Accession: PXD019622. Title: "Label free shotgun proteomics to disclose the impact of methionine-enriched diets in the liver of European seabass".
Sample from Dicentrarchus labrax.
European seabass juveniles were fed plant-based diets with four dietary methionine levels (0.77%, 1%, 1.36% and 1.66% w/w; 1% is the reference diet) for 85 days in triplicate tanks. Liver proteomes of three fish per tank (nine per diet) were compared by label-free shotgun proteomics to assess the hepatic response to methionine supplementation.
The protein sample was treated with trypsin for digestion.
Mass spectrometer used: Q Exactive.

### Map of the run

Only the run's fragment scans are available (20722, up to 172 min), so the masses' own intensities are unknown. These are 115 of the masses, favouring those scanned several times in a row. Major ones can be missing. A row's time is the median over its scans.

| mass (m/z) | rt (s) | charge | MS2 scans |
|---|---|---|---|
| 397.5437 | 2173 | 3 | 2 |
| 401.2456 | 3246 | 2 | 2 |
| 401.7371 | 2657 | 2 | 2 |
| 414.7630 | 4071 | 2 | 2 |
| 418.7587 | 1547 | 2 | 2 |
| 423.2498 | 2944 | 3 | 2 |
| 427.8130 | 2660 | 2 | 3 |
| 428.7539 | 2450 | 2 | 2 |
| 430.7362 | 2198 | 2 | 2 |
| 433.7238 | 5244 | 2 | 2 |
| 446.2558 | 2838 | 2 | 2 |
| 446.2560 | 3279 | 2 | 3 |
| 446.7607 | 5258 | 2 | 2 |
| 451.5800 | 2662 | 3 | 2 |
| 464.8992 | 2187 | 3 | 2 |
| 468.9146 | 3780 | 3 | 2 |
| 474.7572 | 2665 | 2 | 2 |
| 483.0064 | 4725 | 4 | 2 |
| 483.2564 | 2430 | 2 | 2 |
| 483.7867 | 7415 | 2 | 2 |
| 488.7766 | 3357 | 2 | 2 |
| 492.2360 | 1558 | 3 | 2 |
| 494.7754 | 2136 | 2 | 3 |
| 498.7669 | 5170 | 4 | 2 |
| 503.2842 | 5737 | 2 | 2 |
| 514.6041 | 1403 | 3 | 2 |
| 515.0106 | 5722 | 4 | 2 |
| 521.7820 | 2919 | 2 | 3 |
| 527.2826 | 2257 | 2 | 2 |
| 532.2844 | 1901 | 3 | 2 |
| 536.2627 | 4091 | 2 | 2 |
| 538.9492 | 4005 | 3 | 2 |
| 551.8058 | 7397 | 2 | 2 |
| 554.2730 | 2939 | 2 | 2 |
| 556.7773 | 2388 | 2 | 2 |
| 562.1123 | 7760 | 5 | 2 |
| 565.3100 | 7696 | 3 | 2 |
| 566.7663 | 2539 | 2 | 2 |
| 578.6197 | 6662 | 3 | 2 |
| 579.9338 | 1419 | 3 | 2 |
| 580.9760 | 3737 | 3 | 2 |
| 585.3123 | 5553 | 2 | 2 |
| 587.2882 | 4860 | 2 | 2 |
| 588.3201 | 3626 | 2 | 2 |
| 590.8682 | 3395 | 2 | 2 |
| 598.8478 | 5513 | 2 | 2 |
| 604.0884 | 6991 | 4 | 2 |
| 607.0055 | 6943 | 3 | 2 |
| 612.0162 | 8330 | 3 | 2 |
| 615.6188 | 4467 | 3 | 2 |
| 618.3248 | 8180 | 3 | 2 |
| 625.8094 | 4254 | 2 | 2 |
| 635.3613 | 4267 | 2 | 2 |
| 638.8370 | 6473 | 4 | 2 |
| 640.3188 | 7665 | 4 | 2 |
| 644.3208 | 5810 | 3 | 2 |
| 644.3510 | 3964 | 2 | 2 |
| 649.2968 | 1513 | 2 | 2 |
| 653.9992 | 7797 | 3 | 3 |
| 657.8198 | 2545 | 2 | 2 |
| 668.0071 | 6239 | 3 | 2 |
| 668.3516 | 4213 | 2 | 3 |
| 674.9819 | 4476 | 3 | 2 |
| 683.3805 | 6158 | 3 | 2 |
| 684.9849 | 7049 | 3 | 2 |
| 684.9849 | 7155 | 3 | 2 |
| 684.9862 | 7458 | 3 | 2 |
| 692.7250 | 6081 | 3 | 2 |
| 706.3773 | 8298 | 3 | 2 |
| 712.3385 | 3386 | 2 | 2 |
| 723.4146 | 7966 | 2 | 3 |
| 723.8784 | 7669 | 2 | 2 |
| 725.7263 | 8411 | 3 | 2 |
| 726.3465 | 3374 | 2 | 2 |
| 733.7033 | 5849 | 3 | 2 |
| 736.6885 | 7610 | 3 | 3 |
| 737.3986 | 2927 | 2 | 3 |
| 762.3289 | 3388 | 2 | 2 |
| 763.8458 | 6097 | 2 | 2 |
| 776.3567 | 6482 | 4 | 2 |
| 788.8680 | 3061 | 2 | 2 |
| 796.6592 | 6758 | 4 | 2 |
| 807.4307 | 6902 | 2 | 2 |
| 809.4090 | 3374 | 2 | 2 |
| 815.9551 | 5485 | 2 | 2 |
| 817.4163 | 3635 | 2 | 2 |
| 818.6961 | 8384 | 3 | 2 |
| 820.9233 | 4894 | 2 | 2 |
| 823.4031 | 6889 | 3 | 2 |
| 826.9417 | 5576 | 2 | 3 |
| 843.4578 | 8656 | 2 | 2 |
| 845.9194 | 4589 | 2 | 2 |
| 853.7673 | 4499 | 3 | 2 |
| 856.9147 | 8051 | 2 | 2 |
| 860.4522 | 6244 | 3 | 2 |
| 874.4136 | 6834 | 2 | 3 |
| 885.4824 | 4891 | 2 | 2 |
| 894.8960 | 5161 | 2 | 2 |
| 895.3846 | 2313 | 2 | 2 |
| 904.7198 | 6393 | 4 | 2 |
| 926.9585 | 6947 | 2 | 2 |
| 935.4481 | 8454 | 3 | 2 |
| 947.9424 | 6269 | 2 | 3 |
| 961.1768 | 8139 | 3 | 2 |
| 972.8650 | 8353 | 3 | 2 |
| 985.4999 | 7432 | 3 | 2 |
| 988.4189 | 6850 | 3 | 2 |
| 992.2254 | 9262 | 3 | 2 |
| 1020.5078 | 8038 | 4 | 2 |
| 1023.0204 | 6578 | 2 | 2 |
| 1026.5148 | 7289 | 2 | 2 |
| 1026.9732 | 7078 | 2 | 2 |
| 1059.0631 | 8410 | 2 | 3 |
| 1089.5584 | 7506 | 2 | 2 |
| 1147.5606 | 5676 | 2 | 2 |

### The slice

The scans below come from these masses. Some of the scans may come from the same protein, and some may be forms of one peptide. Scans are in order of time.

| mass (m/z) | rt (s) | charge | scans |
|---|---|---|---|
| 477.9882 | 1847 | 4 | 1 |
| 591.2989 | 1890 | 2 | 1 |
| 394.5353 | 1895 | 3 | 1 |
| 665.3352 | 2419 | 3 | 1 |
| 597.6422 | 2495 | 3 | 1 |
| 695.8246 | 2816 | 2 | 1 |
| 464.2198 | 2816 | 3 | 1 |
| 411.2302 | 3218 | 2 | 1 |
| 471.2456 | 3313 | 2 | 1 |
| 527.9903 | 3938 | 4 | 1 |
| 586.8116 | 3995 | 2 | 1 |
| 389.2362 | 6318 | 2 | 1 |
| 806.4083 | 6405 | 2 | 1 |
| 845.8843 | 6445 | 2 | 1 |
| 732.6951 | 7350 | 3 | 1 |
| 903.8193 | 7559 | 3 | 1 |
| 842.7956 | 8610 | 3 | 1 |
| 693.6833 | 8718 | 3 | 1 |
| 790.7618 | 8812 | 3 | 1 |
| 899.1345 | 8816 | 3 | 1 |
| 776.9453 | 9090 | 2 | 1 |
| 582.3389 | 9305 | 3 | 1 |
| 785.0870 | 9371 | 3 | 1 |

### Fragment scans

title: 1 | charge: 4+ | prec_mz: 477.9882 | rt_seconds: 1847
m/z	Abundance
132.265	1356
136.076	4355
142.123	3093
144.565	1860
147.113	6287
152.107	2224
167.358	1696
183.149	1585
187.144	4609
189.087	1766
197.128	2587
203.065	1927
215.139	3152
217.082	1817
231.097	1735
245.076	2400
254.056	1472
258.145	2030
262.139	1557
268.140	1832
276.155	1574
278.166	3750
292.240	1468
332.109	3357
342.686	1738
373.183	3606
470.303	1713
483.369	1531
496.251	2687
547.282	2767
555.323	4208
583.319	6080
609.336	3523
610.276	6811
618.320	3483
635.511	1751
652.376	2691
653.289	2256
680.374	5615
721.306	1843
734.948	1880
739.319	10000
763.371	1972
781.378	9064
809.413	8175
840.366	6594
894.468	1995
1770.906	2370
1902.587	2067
Fragment annotation: y1 +K 147.113, y2 +D 262.139, y4 +RE 547.282, y5 +A 618.320, y6 +Y 781.378, y7 +I 894.468, b2 +SE 217.082, b3 +R 373.183, b5 +PL 583.319, b6²⁺ +T 342.686, y6-H2O 763.371, a2 189.087, a5 555.323, int. SDE 332.109, imm Y 136.076
Assignment: SERPLTSDEIYAREDK (0.99)
Source protein: Ornithine aminotransferase (oat, A0A8C4DZL8)

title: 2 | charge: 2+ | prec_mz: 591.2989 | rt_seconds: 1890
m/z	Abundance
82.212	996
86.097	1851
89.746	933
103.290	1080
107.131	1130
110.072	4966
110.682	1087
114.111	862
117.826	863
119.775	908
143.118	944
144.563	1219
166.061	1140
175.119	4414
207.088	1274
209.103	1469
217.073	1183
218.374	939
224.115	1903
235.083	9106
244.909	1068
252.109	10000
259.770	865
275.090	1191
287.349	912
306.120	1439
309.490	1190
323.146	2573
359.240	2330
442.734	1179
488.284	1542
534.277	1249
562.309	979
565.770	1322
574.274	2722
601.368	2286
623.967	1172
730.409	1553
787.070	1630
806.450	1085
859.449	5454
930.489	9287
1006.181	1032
Fragment annotation: y1 +R 175.119, y3 +AL 359.240, y4 +E 488.284, y5 +L 601.368, y6 +E 730.409, y7 +E 859.449, y8 +A 930.489, y9²⁺ +H 534.277, b2 +NH 252.109, b3 +A 323.146, b2-NH3 235.083, b3-NH3 306.120, a2 224.115, int. HA 209.103, imm L/I 86.097, imm H 110.072
Assignment: NHAEELEALR (0.99)
Source protein: Keratin 93 (krt94, A0A8C4ILG3) (or a close relative)

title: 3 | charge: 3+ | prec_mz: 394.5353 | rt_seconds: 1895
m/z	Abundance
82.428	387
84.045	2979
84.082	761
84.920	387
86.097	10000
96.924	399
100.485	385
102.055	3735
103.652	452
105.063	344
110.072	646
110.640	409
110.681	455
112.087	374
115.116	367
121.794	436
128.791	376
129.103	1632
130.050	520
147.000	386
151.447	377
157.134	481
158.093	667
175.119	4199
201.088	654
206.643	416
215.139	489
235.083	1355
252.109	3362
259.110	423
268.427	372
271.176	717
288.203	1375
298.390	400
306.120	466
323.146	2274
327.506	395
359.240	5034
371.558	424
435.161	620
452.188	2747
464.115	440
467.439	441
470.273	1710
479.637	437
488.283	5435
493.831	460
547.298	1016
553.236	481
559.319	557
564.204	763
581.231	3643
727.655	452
Same neutral mass as scan 2, in a different charge state and at about the same time. Shared peaks include scan 2's b2, b3, y1, y3 and y4.
Fragment annotation: y1 +R 175.119, y2 +L 288.203, y3 +A 359.240, y4 +E 488.283, b2 +NH 252.109, b3 +A 323.146, b4 +E 452.188, b5 +E 581.231, y1-NH3 158.093, y2-NH3 271.176, y4-H2O 470.273, b2-NH3 235.083, b3-NH3 306.120, b4-NH3 435.161, b5-NH3 564.204, a5 553.236, int. AE 201.088, imm E-H2O 84.045, imm L/I 86.097, imm E 102.055, imm H 110.072, imm R-NH3 112.087
Assignment: NHAEELEALR (0.99)
Source protein: Keratin 93 (krt94, A0A8C4ILG3) (or a close relative)

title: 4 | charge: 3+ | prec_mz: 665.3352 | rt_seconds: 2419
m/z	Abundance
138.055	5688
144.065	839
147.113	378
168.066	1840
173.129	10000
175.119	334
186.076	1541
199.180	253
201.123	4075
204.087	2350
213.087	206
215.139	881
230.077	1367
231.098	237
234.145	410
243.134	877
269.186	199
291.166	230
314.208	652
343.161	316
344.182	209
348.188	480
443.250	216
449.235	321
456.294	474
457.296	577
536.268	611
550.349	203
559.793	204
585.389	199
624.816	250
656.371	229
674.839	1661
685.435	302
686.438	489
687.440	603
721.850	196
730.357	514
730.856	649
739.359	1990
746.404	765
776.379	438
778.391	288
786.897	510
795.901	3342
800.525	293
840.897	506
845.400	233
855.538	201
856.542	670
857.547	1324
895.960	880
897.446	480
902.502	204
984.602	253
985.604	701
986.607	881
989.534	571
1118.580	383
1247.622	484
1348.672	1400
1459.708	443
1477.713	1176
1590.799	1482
Fragment annotation: y1 +K 147.113, y2 +S 234.145, y3 +G 291.166, y4 +G 348.188, y5 +T 449.235, y6 +S 536.268, y8 +PI 746.404, y9 +R 902.502, y10 +S 989.534, y11 +E 1118.580, y11²⁺ 559.793, y12 +E 1247.622, y13 +T 1348.672, y13²⁺ 674.839, y14 +E 1477.713, y14²⁺ 739.359, y15 +L 1590.799, y15²⁺ 795.901, b2 +SL 201.123, b3 +L 314.208, b4 +E 443.250, y14-H2O 1459.708, y14-H2O²⁺ 730.357, y15-H2O²⁺ 786.897, a2 173.129, HexNAc fragment 138.055, HexNAc fragment 144.065, HexNAc-2H2O 168.066, HexNAc-H2O 186.076, HexNAc 204.087, Y0²⁺ 895.960, int. ET-H2O 213.087, int. LE-CO 215.139, int. ET 231.098, int. LE 243.134, int. LET 344.182, y14-H2O²⁺+i 730.856
Assignment: SLLETEESRPISTGGSK with O-linked sugar of composition HexNAc1 (+203.079 Da) (unlocalised) (0.90)
Source protein: Keratin 93 (krt94, A0A8C4ILG3) (or a close relative)

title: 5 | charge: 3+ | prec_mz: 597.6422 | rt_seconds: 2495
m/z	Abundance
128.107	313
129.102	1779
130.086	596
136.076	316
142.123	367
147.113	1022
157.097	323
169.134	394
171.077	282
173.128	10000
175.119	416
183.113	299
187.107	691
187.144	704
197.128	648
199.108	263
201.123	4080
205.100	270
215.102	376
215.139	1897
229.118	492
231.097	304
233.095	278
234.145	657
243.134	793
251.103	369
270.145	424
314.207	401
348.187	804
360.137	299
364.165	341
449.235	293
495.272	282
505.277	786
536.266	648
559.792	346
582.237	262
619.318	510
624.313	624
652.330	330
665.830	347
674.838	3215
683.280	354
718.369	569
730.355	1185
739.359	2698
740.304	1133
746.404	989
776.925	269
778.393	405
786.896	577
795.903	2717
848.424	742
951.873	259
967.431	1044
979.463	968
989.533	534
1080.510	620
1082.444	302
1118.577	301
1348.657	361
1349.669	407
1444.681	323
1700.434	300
Fragment annotation: y1 +K 147.113, y2 +S 234.145, y4 +GG 348.187, y5 +T 449.235, y6 +S 536.266, y8 +PI 746.404, y10 +SR 989.533, y10²⁺ 495.272, y11 +E 1118.577, y11²⁺ 559.792, y12²⁺ +E 624.313, y13 +T 1348.657, y13²⁺ 674.838, y14²⁺ +E 739.359, y15²⁺ +L 795.903, b2 +SL 201.123, b3 +L 314.207, y1-H2O 129.102, y1-NH3 130.086, y13-H2O²⁺ 665.830, y14-H2O²⁺ 730.355, y15-H2O²⁺ 786.896, b2-H2O 183.113, b11-H2O²⁺ 619.318, a2 173.128, int. LE-CO 215.139, int. ET 231.097, int. LE 243.134, int. ETE 360.137, y13+i 1349.669
Assignment: SLLETEESRPISTGGSK (0.99)
Source protein: Keratin 93 (krt94, A0A8C4ILG3) (or a close relative)

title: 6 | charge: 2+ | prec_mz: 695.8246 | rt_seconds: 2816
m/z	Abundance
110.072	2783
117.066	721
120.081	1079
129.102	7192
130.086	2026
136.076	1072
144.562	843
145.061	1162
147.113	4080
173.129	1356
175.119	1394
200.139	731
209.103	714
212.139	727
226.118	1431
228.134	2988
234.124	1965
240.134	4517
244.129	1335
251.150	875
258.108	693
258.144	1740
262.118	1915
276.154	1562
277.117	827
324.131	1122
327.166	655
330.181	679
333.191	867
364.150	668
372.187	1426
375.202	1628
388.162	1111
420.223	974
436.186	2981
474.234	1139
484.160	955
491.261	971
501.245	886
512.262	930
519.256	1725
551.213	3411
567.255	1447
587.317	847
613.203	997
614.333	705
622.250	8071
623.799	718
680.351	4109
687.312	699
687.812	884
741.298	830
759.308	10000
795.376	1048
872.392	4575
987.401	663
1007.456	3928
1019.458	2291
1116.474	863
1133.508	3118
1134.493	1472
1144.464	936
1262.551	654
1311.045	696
Fragment annotation: y1 +K 147.113, y2 +E 276.154, y3 +C[+57.0215] 436.186, y4 +D 551.213, y5 +A 622.250, y6 +H 759.308, y7 +L 872.392, y8 +F 1019.458, y9 +N 1133.508, y9²⁺ 567.255, y10²⁺ +I 623.799, b2 +GS 145.061, b3 +I 258.144, b4 +N 372.187, b5 +F 519.256, y1-H2O 129.102, y1-NH3 130.086, y6-H2O 741.298, y9-NH3 1116.474, b3-H2O 240.134, b5-H2O 501.245, b6-H2O 614.333, a2 117.066, a5 491.261, precursor-NH3²⁺ 687.312, int. IN-CO 200.139, int. HA 209.103, int. IN 228.134, int. NF-CO 234.124, int. LH 251.150, int. NF 262.118, int. HAD 324.131, int. INF 375.202, int. HADC[+57.0215] 484.160, int. NFLH 512.262, imm H 110.072, imm F 120.081, precursor-NH3²⁺+i 687.812
Assignment: GSINFLHADC[+57.0215]EK (0.99)
Source protein: Endoplasmic reticulum protein 44 (erp44, A0A8P4G6L3)

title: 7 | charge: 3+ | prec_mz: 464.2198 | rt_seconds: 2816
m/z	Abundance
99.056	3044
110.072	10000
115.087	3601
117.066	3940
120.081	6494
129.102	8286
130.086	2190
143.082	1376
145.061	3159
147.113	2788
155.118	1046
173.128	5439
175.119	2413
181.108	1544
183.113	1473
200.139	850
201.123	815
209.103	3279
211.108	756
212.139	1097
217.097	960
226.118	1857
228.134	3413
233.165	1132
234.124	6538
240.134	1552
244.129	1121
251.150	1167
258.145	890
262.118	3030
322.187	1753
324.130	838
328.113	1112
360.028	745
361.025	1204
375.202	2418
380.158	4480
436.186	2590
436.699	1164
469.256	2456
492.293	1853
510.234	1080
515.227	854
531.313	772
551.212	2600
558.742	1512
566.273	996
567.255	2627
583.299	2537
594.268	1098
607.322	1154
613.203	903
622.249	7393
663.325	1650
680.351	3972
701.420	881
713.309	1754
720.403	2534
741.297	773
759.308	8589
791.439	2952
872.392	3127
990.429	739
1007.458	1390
The same neutral mass as scan 6, at another charge and at about the same time. Recurring here: that scan's b3, y1, y3, y4, y5, y6, y7 and y9²⁺.
Fragment annotation: y1 +K 147.113, y3 +C[+57.0215]E 436.186, y4 +D 551.212, y5 +A 622.249, y6 +H 759.308, y6²⁺ 380.158, y7 +L 872.392, y7²⁺ 436.699, y8²⁺ +F 510.234, y9²⁺ +N 567.255, b2 +GS 145.061, b3 +I 258.145, y1-H2O 129.102, y1-NH3 130.086, y6-H2O 741.297, y9-NH3²⁺ 558.742, b3-H2O 240.134, a2 117.066, int. SI-CO 173.128, int. SI-H2O 183.113, int. IN-CO 200.139, int. SI 201.123, int. IN 228.134, int. NF-CO 234.124, int. LH 251.150, int. NF 262.118, int. HAD 324.130, int. INF 375.202, int. FLHA 469.256, imm H 110.072, imm F 120.081
Assignment: GSINFLHADC[+57.0215]EK (0.99)
Source protein: Endoplasmic reticulum protein 44 (erp44, A0A8P4G6L3)
Probable second peptide in the scan: HAIDGLFR, 2+, precursor 464.75. Ions: y1 175.119, b2 209.103, b3 322.187, y4 492.293, b6 607.322, y6 720.403, y7 791.439

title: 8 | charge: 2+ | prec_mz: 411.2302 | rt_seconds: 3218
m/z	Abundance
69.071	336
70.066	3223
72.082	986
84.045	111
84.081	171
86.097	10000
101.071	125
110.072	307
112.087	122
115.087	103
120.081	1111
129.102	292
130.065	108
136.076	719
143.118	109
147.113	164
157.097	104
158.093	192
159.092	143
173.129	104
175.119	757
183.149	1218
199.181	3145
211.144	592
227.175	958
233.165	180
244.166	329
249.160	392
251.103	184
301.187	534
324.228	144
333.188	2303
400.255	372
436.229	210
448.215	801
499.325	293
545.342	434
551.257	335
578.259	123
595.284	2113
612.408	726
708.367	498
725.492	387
Fragment annotation: y1 +R 175.119, y3 +GT 333.188, y4 +D 448.215, y5 +F 595.284, y6 +L 708.367, b2 +IL 227.175, y1-NH3 158.093, y5-NH3 578.259, a2 199.181, imm L/I 86.097, imm R-NH3 112.087, imm F 120.081
Assignment: ILFDGTR (0.99)
Source protein: Choline dehydrogenase (chdh, A0A8P4KQV1)

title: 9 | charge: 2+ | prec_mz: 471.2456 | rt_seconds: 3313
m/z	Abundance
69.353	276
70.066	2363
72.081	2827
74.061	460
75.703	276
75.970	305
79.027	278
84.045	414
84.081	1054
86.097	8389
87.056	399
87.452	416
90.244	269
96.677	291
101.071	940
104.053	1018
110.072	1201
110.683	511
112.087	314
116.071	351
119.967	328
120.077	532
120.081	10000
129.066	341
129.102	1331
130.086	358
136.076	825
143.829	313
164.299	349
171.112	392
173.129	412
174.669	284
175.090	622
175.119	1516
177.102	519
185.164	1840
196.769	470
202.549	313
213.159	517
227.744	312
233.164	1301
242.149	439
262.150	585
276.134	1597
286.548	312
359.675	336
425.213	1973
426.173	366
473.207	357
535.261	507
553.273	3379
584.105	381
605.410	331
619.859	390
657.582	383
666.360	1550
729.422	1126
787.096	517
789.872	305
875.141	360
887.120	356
Fragment annotation: y1 +R 175.119, y2 +S 262.150, y3 +Y 425.213, y4 +Q 553.273, y5 +L 666.360, b2 +AG 129.066, b3 +F 276.134, y4-H2O 535.261, a2 101.071, int. LQ 242.149, imm Q-NH3 84.045, imm L/I 86.097, imm R-NH3 112.087, imm F 120.081, imm Y 136.076
Assignment: AGFLQYSR (0.99)
Source protein: Tripartite motif-containing protein 16 (A0A8P4FZ62)

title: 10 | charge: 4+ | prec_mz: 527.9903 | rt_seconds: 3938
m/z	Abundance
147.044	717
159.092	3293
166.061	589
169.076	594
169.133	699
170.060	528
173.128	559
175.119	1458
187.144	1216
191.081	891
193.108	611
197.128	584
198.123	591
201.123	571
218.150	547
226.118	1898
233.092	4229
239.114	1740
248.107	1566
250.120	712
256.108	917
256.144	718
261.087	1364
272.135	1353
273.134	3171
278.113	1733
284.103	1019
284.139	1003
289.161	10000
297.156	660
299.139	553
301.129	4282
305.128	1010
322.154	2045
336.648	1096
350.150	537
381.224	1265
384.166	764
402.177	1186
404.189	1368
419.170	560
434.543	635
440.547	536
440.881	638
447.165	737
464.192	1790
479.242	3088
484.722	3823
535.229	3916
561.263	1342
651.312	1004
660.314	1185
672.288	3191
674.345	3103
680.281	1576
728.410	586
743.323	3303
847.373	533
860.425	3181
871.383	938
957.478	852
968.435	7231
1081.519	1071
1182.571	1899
Fragment annotation: y1 +R 175.119, y2 +N 289.161, y3 +D 404.189, y4 +M 535.229, y5 +H 672.288, y5²⁺ 336.648, y6 +A 743.323, y7 +Q 871.383, y8 +P 968.435, y8²⁺ 484.722, y9 +L 1081.519, y10 +T 1182.571, y11²⁺ +H 660.314, y11³⁺ 440.547, b2 +YN 278.113, b3 +W 464.192, y2-NH3 272.135, y11-H2O²⁺ 651.312, b2-NH3 261.087, b3-NH3 447.165, a2 250.120, int. PQ-CO 198.123, int. PQ 226.118, int. HT 239.114, int. NW-CO 273.134, int. PQA 297.156, int. NW 301.129, int. WY-CO 322.154, int. WY 350.150, int. YHT-H2O 384.166, int. YHT 402.177, int. PQAHMD 680.281, imm W 159.092, y11³⁺+i 440.881
Assignment: YNWYYHTLPQAHMDNR (0.99)
Source protein: Choline dehydrogenase (chdh, A0A8P4KQV1)

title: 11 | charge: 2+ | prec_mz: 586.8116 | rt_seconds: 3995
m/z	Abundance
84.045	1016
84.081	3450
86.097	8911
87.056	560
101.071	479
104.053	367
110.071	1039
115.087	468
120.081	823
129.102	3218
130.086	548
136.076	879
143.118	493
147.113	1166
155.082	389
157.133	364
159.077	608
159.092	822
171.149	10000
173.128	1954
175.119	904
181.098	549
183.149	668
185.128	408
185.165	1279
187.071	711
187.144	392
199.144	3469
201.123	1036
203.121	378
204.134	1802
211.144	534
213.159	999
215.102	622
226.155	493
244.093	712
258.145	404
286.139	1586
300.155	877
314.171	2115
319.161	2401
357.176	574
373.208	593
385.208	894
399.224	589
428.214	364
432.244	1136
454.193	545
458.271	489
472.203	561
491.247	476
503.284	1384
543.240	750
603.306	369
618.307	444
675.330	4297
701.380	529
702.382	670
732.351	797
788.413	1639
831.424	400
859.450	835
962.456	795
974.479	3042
Fragment annotation: no ion series assigned
Assignment: unidentified

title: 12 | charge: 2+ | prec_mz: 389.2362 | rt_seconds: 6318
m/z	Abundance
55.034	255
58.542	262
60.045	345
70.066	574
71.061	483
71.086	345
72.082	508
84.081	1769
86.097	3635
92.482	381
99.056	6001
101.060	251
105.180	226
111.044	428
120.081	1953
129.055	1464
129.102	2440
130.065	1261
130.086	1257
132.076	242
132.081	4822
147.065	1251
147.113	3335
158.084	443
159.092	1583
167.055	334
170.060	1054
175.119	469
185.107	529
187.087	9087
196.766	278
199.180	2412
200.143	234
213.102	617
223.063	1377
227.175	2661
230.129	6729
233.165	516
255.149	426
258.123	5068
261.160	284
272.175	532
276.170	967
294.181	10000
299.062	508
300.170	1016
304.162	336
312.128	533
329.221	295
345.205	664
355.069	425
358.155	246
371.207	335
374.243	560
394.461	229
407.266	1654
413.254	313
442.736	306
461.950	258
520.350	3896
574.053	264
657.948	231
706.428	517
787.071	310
Fragment annotation: no ion series assigned
Assignment: no reliable match

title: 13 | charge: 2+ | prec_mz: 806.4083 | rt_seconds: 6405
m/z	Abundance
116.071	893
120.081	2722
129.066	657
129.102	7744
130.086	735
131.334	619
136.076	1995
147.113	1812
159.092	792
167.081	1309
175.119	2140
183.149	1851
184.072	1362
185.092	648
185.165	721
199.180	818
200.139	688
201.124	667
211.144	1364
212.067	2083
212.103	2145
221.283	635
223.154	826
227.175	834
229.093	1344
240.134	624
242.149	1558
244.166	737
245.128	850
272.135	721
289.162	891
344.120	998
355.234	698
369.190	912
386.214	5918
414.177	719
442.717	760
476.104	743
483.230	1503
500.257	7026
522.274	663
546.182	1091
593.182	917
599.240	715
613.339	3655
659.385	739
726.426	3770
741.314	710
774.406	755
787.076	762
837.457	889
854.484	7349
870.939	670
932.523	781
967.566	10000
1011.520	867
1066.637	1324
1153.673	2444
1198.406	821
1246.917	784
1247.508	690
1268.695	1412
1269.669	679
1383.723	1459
Fragment annotation: y1 +R 175.119, y2 +N 289.162, y3 +P 386.214, y4 +N 500.257, y5 +L 613.339, y6 +L 726.426, y7 +Q 854.484, y8 +I 967.566, y9 +V 1066.637, y10 +S 1153.673, y11 +D 1268.695, y12 +D 1383.723, b2 +NN 229.093, b3 +D 344.120, b5 +DS 546.182, y2-NH3 272.135, y3-NH3 369.190, y4-NH3 483.230, y7-NH3 837.457, b2-NH3 212.067, int. LL-CO 199.180, int. NP 212.103, int. LL 227.175, int. IQ 242.149, int. IQL 355.234
Assignment: NNDDSVIQLLNPNR (0.99)
Source protein: Cell adhesion molecule 1 (A0A8C4E7R9)

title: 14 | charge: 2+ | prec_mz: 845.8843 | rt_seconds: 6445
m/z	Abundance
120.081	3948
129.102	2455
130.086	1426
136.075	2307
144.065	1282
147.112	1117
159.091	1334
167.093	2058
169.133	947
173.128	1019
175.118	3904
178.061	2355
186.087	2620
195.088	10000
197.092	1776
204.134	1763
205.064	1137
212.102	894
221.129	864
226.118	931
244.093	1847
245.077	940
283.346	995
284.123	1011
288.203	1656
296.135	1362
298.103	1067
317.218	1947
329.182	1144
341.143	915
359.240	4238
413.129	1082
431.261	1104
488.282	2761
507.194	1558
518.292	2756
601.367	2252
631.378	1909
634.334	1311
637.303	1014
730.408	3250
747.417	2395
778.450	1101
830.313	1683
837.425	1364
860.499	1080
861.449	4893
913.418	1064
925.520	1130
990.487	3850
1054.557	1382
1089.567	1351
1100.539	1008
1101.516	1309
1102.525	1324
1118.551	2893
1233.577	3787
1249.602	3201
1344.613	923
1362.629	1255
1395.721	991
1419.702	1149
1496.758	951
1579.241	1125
Fragment annotation: y1 +R 175.118, y2 +L 288.203, y3 +A 359.240, y4 +E 488.282, y5 +L 601.367, y6 +E 730.408, y7 +M 861.449, y8 +E 990.487, y9 +Q 1118.551, y10 +D 1233.577, y11 +E 1362.629, b1 +[+42.0106]-T 144.065, b7 830.313, y9-H2O 1100.539, y9-NH3 1101.516, y11-H2O 1344.613, b2-H2O 197.092, y9-NH3+i 1102.525
Assignment: [+42.0106]-TANEDQEMELEALR (0.99)
Source protein: RWD domain-containing protein (rwdd, A0A8P4GE92)
Probable second peptide in the scan: GHTNNLEFFLSNIGK, 2+, precursor 845.93. Ions: y1 147.112, b2 195.088, y2 204.134, b3 296.135, y3 317.218, y4 431.261, y5 518.292, y6 631.378, b6 637.303, y7 778.450, b8 913.418, y9 1054.557, y12 1395.721

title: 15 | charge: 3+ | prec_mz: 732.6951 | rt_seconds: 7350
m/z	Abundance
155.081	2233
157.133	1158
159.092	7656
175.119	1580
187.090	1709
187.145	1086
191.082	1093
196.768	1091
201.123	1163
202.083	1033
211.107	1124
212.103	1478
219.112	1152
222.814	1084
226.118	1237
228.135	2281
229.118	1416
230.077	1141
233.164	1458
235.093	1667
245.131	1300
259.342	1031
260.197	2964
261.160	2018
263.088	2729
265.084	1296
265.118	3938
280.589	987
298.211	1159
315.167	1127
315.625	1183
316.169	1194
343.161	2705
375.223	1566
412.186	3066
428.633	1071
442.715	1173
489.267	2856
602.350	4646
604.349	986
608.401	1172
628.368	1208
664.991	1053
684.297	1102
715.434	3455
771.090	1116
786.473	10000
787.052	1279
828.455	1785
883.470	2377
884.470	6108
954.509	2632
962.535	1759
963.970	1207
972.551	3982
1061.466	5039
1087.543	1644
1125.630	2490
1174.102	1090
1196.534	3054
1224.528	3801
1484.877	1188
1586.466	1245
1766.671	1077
Fragment annotation: y2 +LK 260.197, y3 +D 375.223, y4 +N 489.267, y5 +I 602.350, y6 +I 715.434, y7 +A 786.473, y8 +W 972.551, b2 +GP 155.081, b3 +A 226.118, b10 1061.466, b11 +Y 1224.528, a11 1196.534, int. AII 298.211, int. IND 343.161, imm W 159.092
Assignment: GPAAERDYSNYWAIINDLK (0.99)
Source protein: Keratin 93 (krt94, A0A8C4ILG3) (or a close relative)

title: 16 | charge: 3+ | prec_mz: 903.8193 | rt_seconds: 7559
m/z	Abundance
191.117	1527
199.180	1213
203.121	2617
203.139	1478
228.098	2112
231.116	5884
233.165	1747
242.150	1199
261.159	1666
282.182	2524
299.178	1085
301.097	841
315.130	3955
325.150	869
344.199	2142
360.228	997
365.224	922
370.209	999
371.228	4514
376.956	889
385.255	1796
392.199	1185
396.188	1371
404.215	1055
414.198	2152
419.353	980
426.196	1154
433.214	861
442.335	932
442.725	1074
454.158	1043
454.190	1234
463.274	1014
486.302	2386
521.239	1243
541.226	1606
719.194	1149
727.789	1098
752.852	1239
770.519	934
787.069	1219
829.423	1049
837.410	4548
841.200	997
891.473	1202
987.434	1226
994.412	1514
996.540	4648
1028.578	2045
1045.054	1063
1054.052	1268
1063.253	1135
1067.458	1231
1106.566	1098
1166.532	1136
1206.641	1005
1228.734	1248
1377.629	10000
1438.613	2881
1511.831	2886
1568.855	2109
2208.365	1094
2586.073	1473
Fragment annotation: y3 +PIR 385.255, y4 +T 486.302, y9 1028.578, y14 1511.831, y15 +G 1568.855, y19²⁺ 996.540, b2 +VM 231.116, b3 +L 344.199, y21-NH3²⁺ 1045.054, a2 203.121, int. ELK 371.228, int. MLF 392.199
Assignment: VMLFIGGPPTQGPGMVVGDELKTPIR (0.90)
Source protein: Protein transport protein SEC23 (sec23b, A0A8C4IDX6)

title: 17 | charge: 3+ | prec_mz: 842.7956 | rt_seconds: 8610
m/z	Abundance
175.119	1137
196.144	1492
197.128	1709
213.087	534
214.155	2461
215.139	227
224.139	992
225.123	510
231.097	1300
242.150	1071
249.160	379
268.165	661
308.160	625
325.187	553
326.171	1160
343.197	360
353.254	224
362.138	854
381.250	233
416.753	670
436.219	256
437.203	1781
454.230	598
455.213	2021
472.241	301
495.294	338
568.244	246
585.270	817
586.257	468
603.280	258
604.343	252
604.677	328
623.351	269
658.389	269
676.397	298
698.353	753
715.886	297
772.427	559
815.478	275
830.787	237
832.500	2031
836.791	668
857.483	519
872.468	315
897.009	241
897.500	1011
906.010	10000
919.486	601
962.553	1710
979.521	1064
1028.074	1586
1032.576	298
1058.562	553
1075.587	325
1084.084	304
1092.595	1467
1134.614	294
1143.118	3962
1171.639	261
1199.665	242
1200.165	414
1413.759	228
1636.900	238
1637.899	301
Fragment annotation: y1 +R 175.119, y7 832.500, y7²⁺ 416.753, y10 +GAD 1075.587, y13²⁺ +NQL 715.886, y14²⁺ +L 772.427, y16²⁺ +GI 857.483, y17²⁺ +P 906.010, y18²⁺ +L 962.553, y19²⁺ +M 1028.074, y20²⁺ +E 1092.595, y21²⁺ +T 1143.118, y22²⁺ +L 1199.665, b2 +QL 242.150, b3 +T 343.197, b4 +E 472.241, b5 +M 603.280, y7-NH3 815.478, y10-NH3 1058.562, y11-NH3 1171.639, y17-H2O²⁺ 897.009, y17-NH3²⁺ 897.500, y20-NH3²⁺ 1084.084, y21-NH3²⁺ 1134.614, b2-H2O 224.139, b2-NH3 225.123, b3-H2O 325.187, b3-NH3 326.171, b4-H2O 454.230, b4-NH3 455.213, b5-H2O 585.270, b5-NH3 586.257, b6-H2O 698.353, a2 214.155, precursor-H2O³⁺ 836.791, int. LT-H2O 197.128, int. TE-H2O 213.087, int. LT 215.139, int. TE 231.097, int. LPG 268.165, int. TEM 362.138, int. LPGI 381.250, int. PGILN 495.294, int. PGILNQ 623.351, y22²⁺+i 1200.165
Assignment: QLTEMLPGILNQLGADSLTSLRR (0.99)
Source protein: Transcription factor BTF3 (LOC127376640, A0A8C4F4N3)

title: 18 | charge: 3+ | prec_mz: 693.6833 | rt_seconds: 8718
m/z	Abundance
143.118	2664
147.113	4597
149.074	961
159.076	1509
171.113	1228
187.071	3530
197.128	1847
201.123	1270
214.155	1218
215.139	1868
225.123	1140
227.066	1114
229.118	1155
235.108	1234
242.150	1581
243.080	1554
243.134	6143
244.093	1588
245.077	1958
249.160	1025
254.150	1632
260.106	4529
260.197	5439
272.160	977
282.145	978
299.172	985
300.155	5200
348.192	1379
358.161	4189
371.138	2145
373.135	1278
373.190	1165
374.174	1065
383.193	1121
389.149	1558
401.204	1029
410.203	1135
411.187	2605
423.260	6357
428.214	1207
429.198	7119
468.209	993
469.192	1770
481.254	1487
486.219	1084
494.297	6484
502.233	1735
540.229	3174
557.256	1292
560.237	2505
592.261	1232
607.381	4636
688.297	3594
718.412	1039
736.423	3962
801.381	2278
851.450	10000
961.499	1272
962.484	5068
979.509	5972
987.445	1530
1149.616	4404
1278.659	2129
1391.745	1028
Fragment annotation: y1 +K 147.113, y2 +L 260.197, y3 +Y 423.260, y4 +A 494.297, y5 +L 607.381, y6 +E 736.423, y7 +D 851.450, y8 +Q 979.509, y10 +GL 1149.616, y11 +E 1278.659, y12 +I 1391.745, b2 +AD 187.071, b3 +L 300.155, b4 +E 429.198, b5 +M 560.237, b6 +Q 688.297, b7 +I 801.381, b9 +EG 987.445, y6-H2O 718.412, y8-H2O 961.499, y8-NH3 962.484, y8-H2O²⁺ 481.254, b3-H2O 282.145, b4-H2O 411.187, a2 159.076, a3 272.160, a4 401.204, int. GL-CO 143.118, int. GL 171.113, int. DL-CO 201.123, int. QI-CO 214.155, int. LE-CO 215.139, int. LE-H2O 225.123, int. DE-H2O 227.066, int. DL 229.118, int. AY 235.108, int. QI 242.150, int. LE 243.134, int. QD 244.093, int. DE 245.077, int. MQ 260.106, int. GLQ 299.172, int. LAY 348.192, int. DLE 358.161, int. EMQ-H2O 371.138, int. QDE 373.135, int. MQI 373.190, int. LEM 374.174, int. EMQ 389.149, int. QIEG 428.214, int. LQDE 486.219, int. LEMQ 502.233
Assignment: ADLEMQIEGLQDELAYLK (0.99)
Source protein: Keratin 93 (krt94, A0A8C4ILG3) (or a close relative)

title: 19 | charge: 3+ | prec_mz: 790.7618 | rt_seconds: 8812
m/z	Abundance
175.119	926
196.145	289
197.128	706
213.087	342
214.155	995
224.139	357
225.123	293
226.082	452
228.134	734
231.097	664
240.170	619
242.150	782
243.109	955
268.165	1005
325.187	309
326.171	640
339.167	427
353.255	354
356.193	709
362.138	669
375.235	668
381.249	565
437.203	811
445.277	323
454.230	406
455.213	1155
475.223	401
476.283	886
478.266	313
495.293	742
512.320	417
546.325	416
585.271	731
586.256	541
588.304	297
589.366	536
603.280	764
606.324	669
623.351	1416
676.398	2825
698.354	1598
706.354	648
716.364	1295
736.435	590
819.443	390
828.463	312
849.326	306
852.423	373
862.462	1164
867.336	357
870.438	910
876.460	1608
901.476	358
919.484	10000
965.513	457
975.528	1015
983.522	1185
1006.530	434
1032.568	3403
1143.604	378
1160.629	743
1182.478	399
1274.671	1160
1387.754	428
Relative to scan 17, this peptide measures about 156.10 Da lighter. Recurring here: scan 17's b2, b5 and y1. Moved by the same mass: scan 17's y7 to 676.398 (y6 here), y10 to 919.484 (y9 here).
Fragment annotation: y1 +R 175.119, y3 +SL 375.235, y4 +T 476.283, y5 +L 589.366, y6 +S 676.398, y8 +AD 862.462, y9 +G 919.484, y10 +L 1032.568, y11 +Q 1160.629, y12 +N 1274.671, y13 +L 1387.754, b2 +QL 242.150, b5 +TEM 603.280, b6 +L 716.364, b8 +PG 870.438, b9 +I 983.522, y9-H2O 901.476, y11-NH3 1143.604, y16-NH3²⁺ 819.443, b2-H2O 224.139, b2-NH3 225.123, b3-H2O 325.187, b3-NH3 326.171, b4-H2O 454.230, b4-NH3 455.213, b5-H2O 585.271, b5-NH3 586.256, b6-H2O 698.354, b8-H2O 852.423, b9-H2O 965.513, a2 214.155, int. TE-H2O 213.087, int. LN 228.134, int. TE 231.097, int. NQ 243.109, int. LPG 268.165, int. LNQ 356.193, int. TEM 362.138, int. LPGI 381.249, int. LTEM 475.223, int. PGILN 495.293, int. PGILNQ 623.351
Assignment: QLTEMLPGILNQLGADSLTSLR (0.99)
Source protein: Transcription factor BTF3 (LOC127376640, A0A8C4F4N3)

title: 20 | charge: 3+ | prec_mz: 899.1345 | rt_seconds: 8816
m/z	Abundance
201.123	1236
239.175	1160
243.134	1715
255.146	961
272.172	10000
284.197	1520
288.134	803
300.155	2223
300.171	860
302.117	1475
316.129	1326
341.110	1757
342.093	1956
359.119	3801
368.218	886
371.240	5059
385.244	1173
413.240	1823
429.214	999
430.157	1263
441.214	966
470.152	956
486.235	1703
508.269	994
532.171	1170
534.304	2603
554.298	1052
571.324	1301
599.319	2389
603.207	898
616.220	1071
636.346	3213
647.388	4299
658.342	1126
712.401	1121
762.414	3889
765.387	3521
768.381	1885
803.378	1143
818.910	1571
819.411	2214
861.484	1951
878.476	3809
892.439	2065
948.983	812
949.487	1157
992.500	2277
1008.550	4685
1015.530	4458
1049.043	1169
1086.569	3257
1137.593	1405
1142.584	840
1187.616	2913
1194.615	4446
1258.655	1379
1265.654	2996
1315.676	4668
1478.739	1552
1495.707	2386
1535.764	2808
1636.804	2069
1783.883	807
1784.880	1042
Fragment annotation: y6 636.346, y7 +E 765.387, y8 +L 878.476, y9 +H 1015.530, y9²⁺ 508.269, y10 +A 1086.569, y11 +T 1187.616, y12 +A 1258.655, y13 +G 1315.676, y13²⁺ 658.342, y14 +Y 1478.739, y15 +G 1535.764, y15²⁺ 768.381, y16 +T 1636.804, y16²⁺ 818.910, y17 +F 1783.883, y17²⁺ 892.439, y18²⁺ +L 948.983, y19²⁺ +S 992.500, y20²⁺ +L 1049.043, b3 +IGL 284.197, b4 +E 413.240, b5 +W 599.319, b6 +L 712.401, a4 385.244, a5 571.324, int. GLE 300.155, int. LEW 429.214, int. GLEW 486.235, y16²⁺+i 819.411, y18²⁺+i 949.487, y17+i 1784.880
Assignment: IGLEWLSLFTGYGATAHLESGGFIR (0.99)
Source protein: Choline dehydrogenase (chdh, A0A8P4KQV1)

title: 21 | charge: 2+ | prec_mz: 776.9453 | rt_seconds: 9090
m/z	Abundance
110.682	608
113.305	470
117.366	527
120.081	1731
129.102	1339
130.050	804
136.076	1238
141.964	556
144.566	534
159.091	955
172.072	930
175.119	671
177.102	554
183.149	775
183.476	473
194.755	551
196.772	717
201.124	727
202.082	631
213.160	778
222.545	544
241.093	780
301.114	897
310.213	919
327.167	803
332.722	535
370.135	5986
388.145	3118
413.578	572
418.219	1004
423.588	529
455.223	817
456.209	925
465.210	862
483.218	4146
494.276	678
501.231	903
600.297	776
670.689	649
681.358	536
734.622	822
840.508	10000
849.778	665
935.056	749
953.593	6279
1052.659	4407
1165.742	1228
Fragment annotation: y1 +R 175.119, y3 +WG 418.219, y7 840.508, y8 +L 953.593, y9 +V 1052.659, y10 +L 1165.742, b1 +[+42.0106]-S 130.050, b3 +GN 301.114, b4 +S 388.145, b5 +L 501.231, b6 +V 600.297, b4-H2O 370.135, b5-H2O 483.218, int. GN 172.072, int. SL 201.124, int. NS 202.082, int. LV 213.160, int. VLP 310.213, imm W 159.091
Assignment: [+42.0106]-SGNSLVLPIVLWGR (0.99)
Source protein: WD repeat domain 7 (LOC127370229, A0A8C4DXN0)

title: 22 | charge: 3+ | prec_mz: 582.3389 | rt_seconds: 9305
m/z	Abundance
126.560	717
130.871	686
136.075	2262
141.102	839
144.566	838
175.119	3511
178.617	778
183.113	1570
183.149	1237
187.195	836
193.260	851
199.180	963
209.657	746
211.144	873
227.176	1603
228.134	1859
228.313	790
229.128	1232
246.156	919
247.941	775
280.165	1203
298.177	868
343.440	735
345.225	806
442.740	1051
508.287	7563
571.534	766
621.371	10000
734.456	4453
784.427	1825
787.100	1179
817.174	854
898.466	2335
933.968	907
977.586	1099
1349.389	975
Fragment annotation: y1 +R 175.119, y2 +A 246.156, y3 +V 345.225, y4 +Y 508.287, y5 +L 621.371, y6 +I 734.456, b2 +IN 228.134, b8 898.466, y2-NH3 229.128, int. PL-CO 183.149, int. II-CO 199.180, int. PL 211.144, int. II 227.176, int. PLS-H2O 280.165, int. PLS 298.177, imm Y 136.075
Assignment: INPLSLMEIILYVAR (0.99)
Source protein: 26S proteasome non-ATPase regulatory subunit 13 (psmd13, A0A8P4KGT8)

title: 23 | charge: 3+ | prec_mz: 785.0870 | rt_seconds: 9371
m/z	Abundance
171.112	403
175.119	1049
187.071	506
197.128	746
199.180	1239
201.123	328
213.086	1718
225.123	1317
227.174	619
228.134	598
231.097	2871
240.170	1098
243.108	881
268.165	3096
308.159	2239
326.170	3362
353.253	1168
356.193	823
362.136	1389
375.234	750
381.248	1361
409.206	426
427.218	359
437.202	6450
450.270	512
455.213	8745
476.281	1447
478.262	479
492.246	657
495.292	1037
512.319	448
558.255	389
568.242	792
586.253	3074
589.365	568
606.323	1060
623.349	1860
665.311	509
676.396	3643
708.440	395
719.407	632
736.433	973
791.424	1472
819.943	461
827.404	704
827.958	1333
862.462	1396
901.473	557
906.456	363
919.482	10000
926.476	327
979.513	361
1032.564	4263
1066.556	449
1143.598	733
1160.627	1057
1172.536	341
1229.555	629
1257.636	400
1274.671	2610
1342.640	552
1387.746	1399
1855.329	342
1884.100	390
Relative to scan 19, this peptide measures about 17.02 Da lighter. The peaks in common include scan 19's y5, y6, y8, y9, y10, y11, y12 and y13. Moved by the same mass: scan 19's b2 to 225.123, b5 to 586.253.
Fragment annotation: y1 +R 175.119, y3 +SL 375.234, y4 +T 476.281, y5 +L 589.365, y6 +S 676.396, y7 +D 791.424, y8 +A 862.462, y9 +G 919.482, y10 +L 1032.564, y11 +Q 1160.627, y12 +N 1274.671, y13 +L 1387.746, y16²⁺ +PGI 827.958, b2 +[-17.0265]-QL 225.123, b3 +T 326.170, b4 +E 455.213, b5 +M 586.253, y9-H2O 901.473, y11-NH3 1143.598, y12-NH3 1257.636, b3-H2O 308.159, b4-H2O 437.202, b5-H2O 568.242, a2 197.128, a4 427.218, a5 558.255, int. GI 171.112, int. AD 187.071, int. SL 201.123, int. TE-H2O 213.086, int. LN 228.134, int. TE 231.097, int. NQ 243.108, int. LPG 268.165, int. LNQ 356.193, int. TEM 362.136, int. LPGI 381.248, int. PGILN 495.292, int. PGILNQ 623.349
Assignment: [-17.0265]-QLTEMLPGILNQLGADSLTSLR (0.99)
Source protein: Transcription factor BTF3 (LOC127376640, A0A8C4F4N3)
Probable second peptide in the scan: IIIGMDVAASEFFR, 2+, precursor 784.91. Ions: b2 227.174, y7 827.404, y8 926.476, y10 1172.536, y11 1229.555, y12 1342.640

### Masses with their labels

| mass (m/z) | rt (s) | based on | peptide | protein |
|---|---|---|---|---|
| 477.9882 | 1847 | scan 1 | SERPLTSDEIYAREDK | oat |
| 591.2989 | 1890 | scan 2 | NHAEELEALR | krt94 (or a close relative) |
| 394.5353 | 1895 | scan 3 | NHAEELEALR | krt94 (or a close relative) |
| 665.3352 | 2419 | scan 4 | SLLETEESRPISTGGSK with O-linked sugar of composition HexNAc1 (+203.079 Da); the site is not settled | krt94 (or a close relative) |
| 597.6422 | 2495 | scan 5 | SLLETEESRPISTGGSK | krt94 (or a close relative) |
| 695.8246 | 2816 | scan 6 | GSINFLHADC[+57.0215]EK | erp44 |
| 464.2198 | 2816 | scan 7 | GSINFLHADC[+57.0215]EK | erp44 |
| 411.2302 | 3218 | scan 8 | ILFDGTR | chdh |
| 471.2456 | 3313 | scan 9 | AGFLQYSR | Tripartite motif-containing protein 16 (A0A8P4FZ62) |
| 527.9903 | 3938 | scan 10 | YNWYYHTLPQAHMDNR | chdh |
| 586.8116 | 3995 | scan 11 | unknown | - |
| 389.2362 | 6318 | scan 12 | unknown | - |
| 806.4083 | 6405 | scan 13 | NNDDSVIQLLNPNR | Cell adhesion molecule 1 (A0A8C4E7R9) |
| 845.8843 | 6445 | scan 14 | [+42.0106]-TANEDQEMELEALR | rwdd |
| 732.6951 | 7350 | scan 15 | GPAAERDYSNYWAIINDLK | krt94 (or a close relative) |
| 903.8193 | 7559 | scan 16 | VMLFIGGPPTQGPGMVVGDELKTPIR | sec23b |
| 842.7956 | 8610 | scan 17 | QLTEMLPGILNQLGADSLTSLRR | Transcription factor BTF3 (A0A8C4F4N3) |
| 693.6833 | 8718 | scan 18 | ADLEMQIEGLQDELAYLK | krt94 (or a close relative) |
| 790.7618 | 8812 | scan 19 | QLTEMLPGILNQLGADSLTSLR | Transcription factor BTF3 (A0A8C4F4N3) |
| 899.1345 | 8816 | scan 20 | IGLEWLSLFTGYGATAHLESGGFIR | chdh |
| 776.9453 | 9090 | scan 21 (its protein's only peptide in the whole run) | [+42.0106]-SGNSLVLPIVLWGR | WD repeat domain 7 (A0A8C4DXN0) (rests on one peptide) |
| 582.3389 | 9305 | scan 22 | INPLSLMEIILYVAR | psmd13 |
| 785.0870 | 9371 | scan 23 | [-17.0265]-QLTEMLPGILNQLGADSLTSLR | Transcription factor BTF3 (A0A8C4F4N3) |

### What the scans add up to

- Scans 2, 3, 4, 5, 15 and 18: 4 peptides of Keratin 93 (krt94, A0A8C4ILG3). These scans cover residues 120-138, 198-215, 217-226 and 382-398 of its 410 residues.
- Scans 8, 10 and 20: 3 peptides of Choline dehydrogenase (chdh, A0A8P4KQV1). These scans cover residues 133-148, 295-301 and 394-418 of its 624 residues.
- Scans 17, 19 and 23: 2 peptides of Transcription factor BTF3 (LOC127376640, A0A8C4F4N3). These scans cover residues 105-127 of its 169 residues.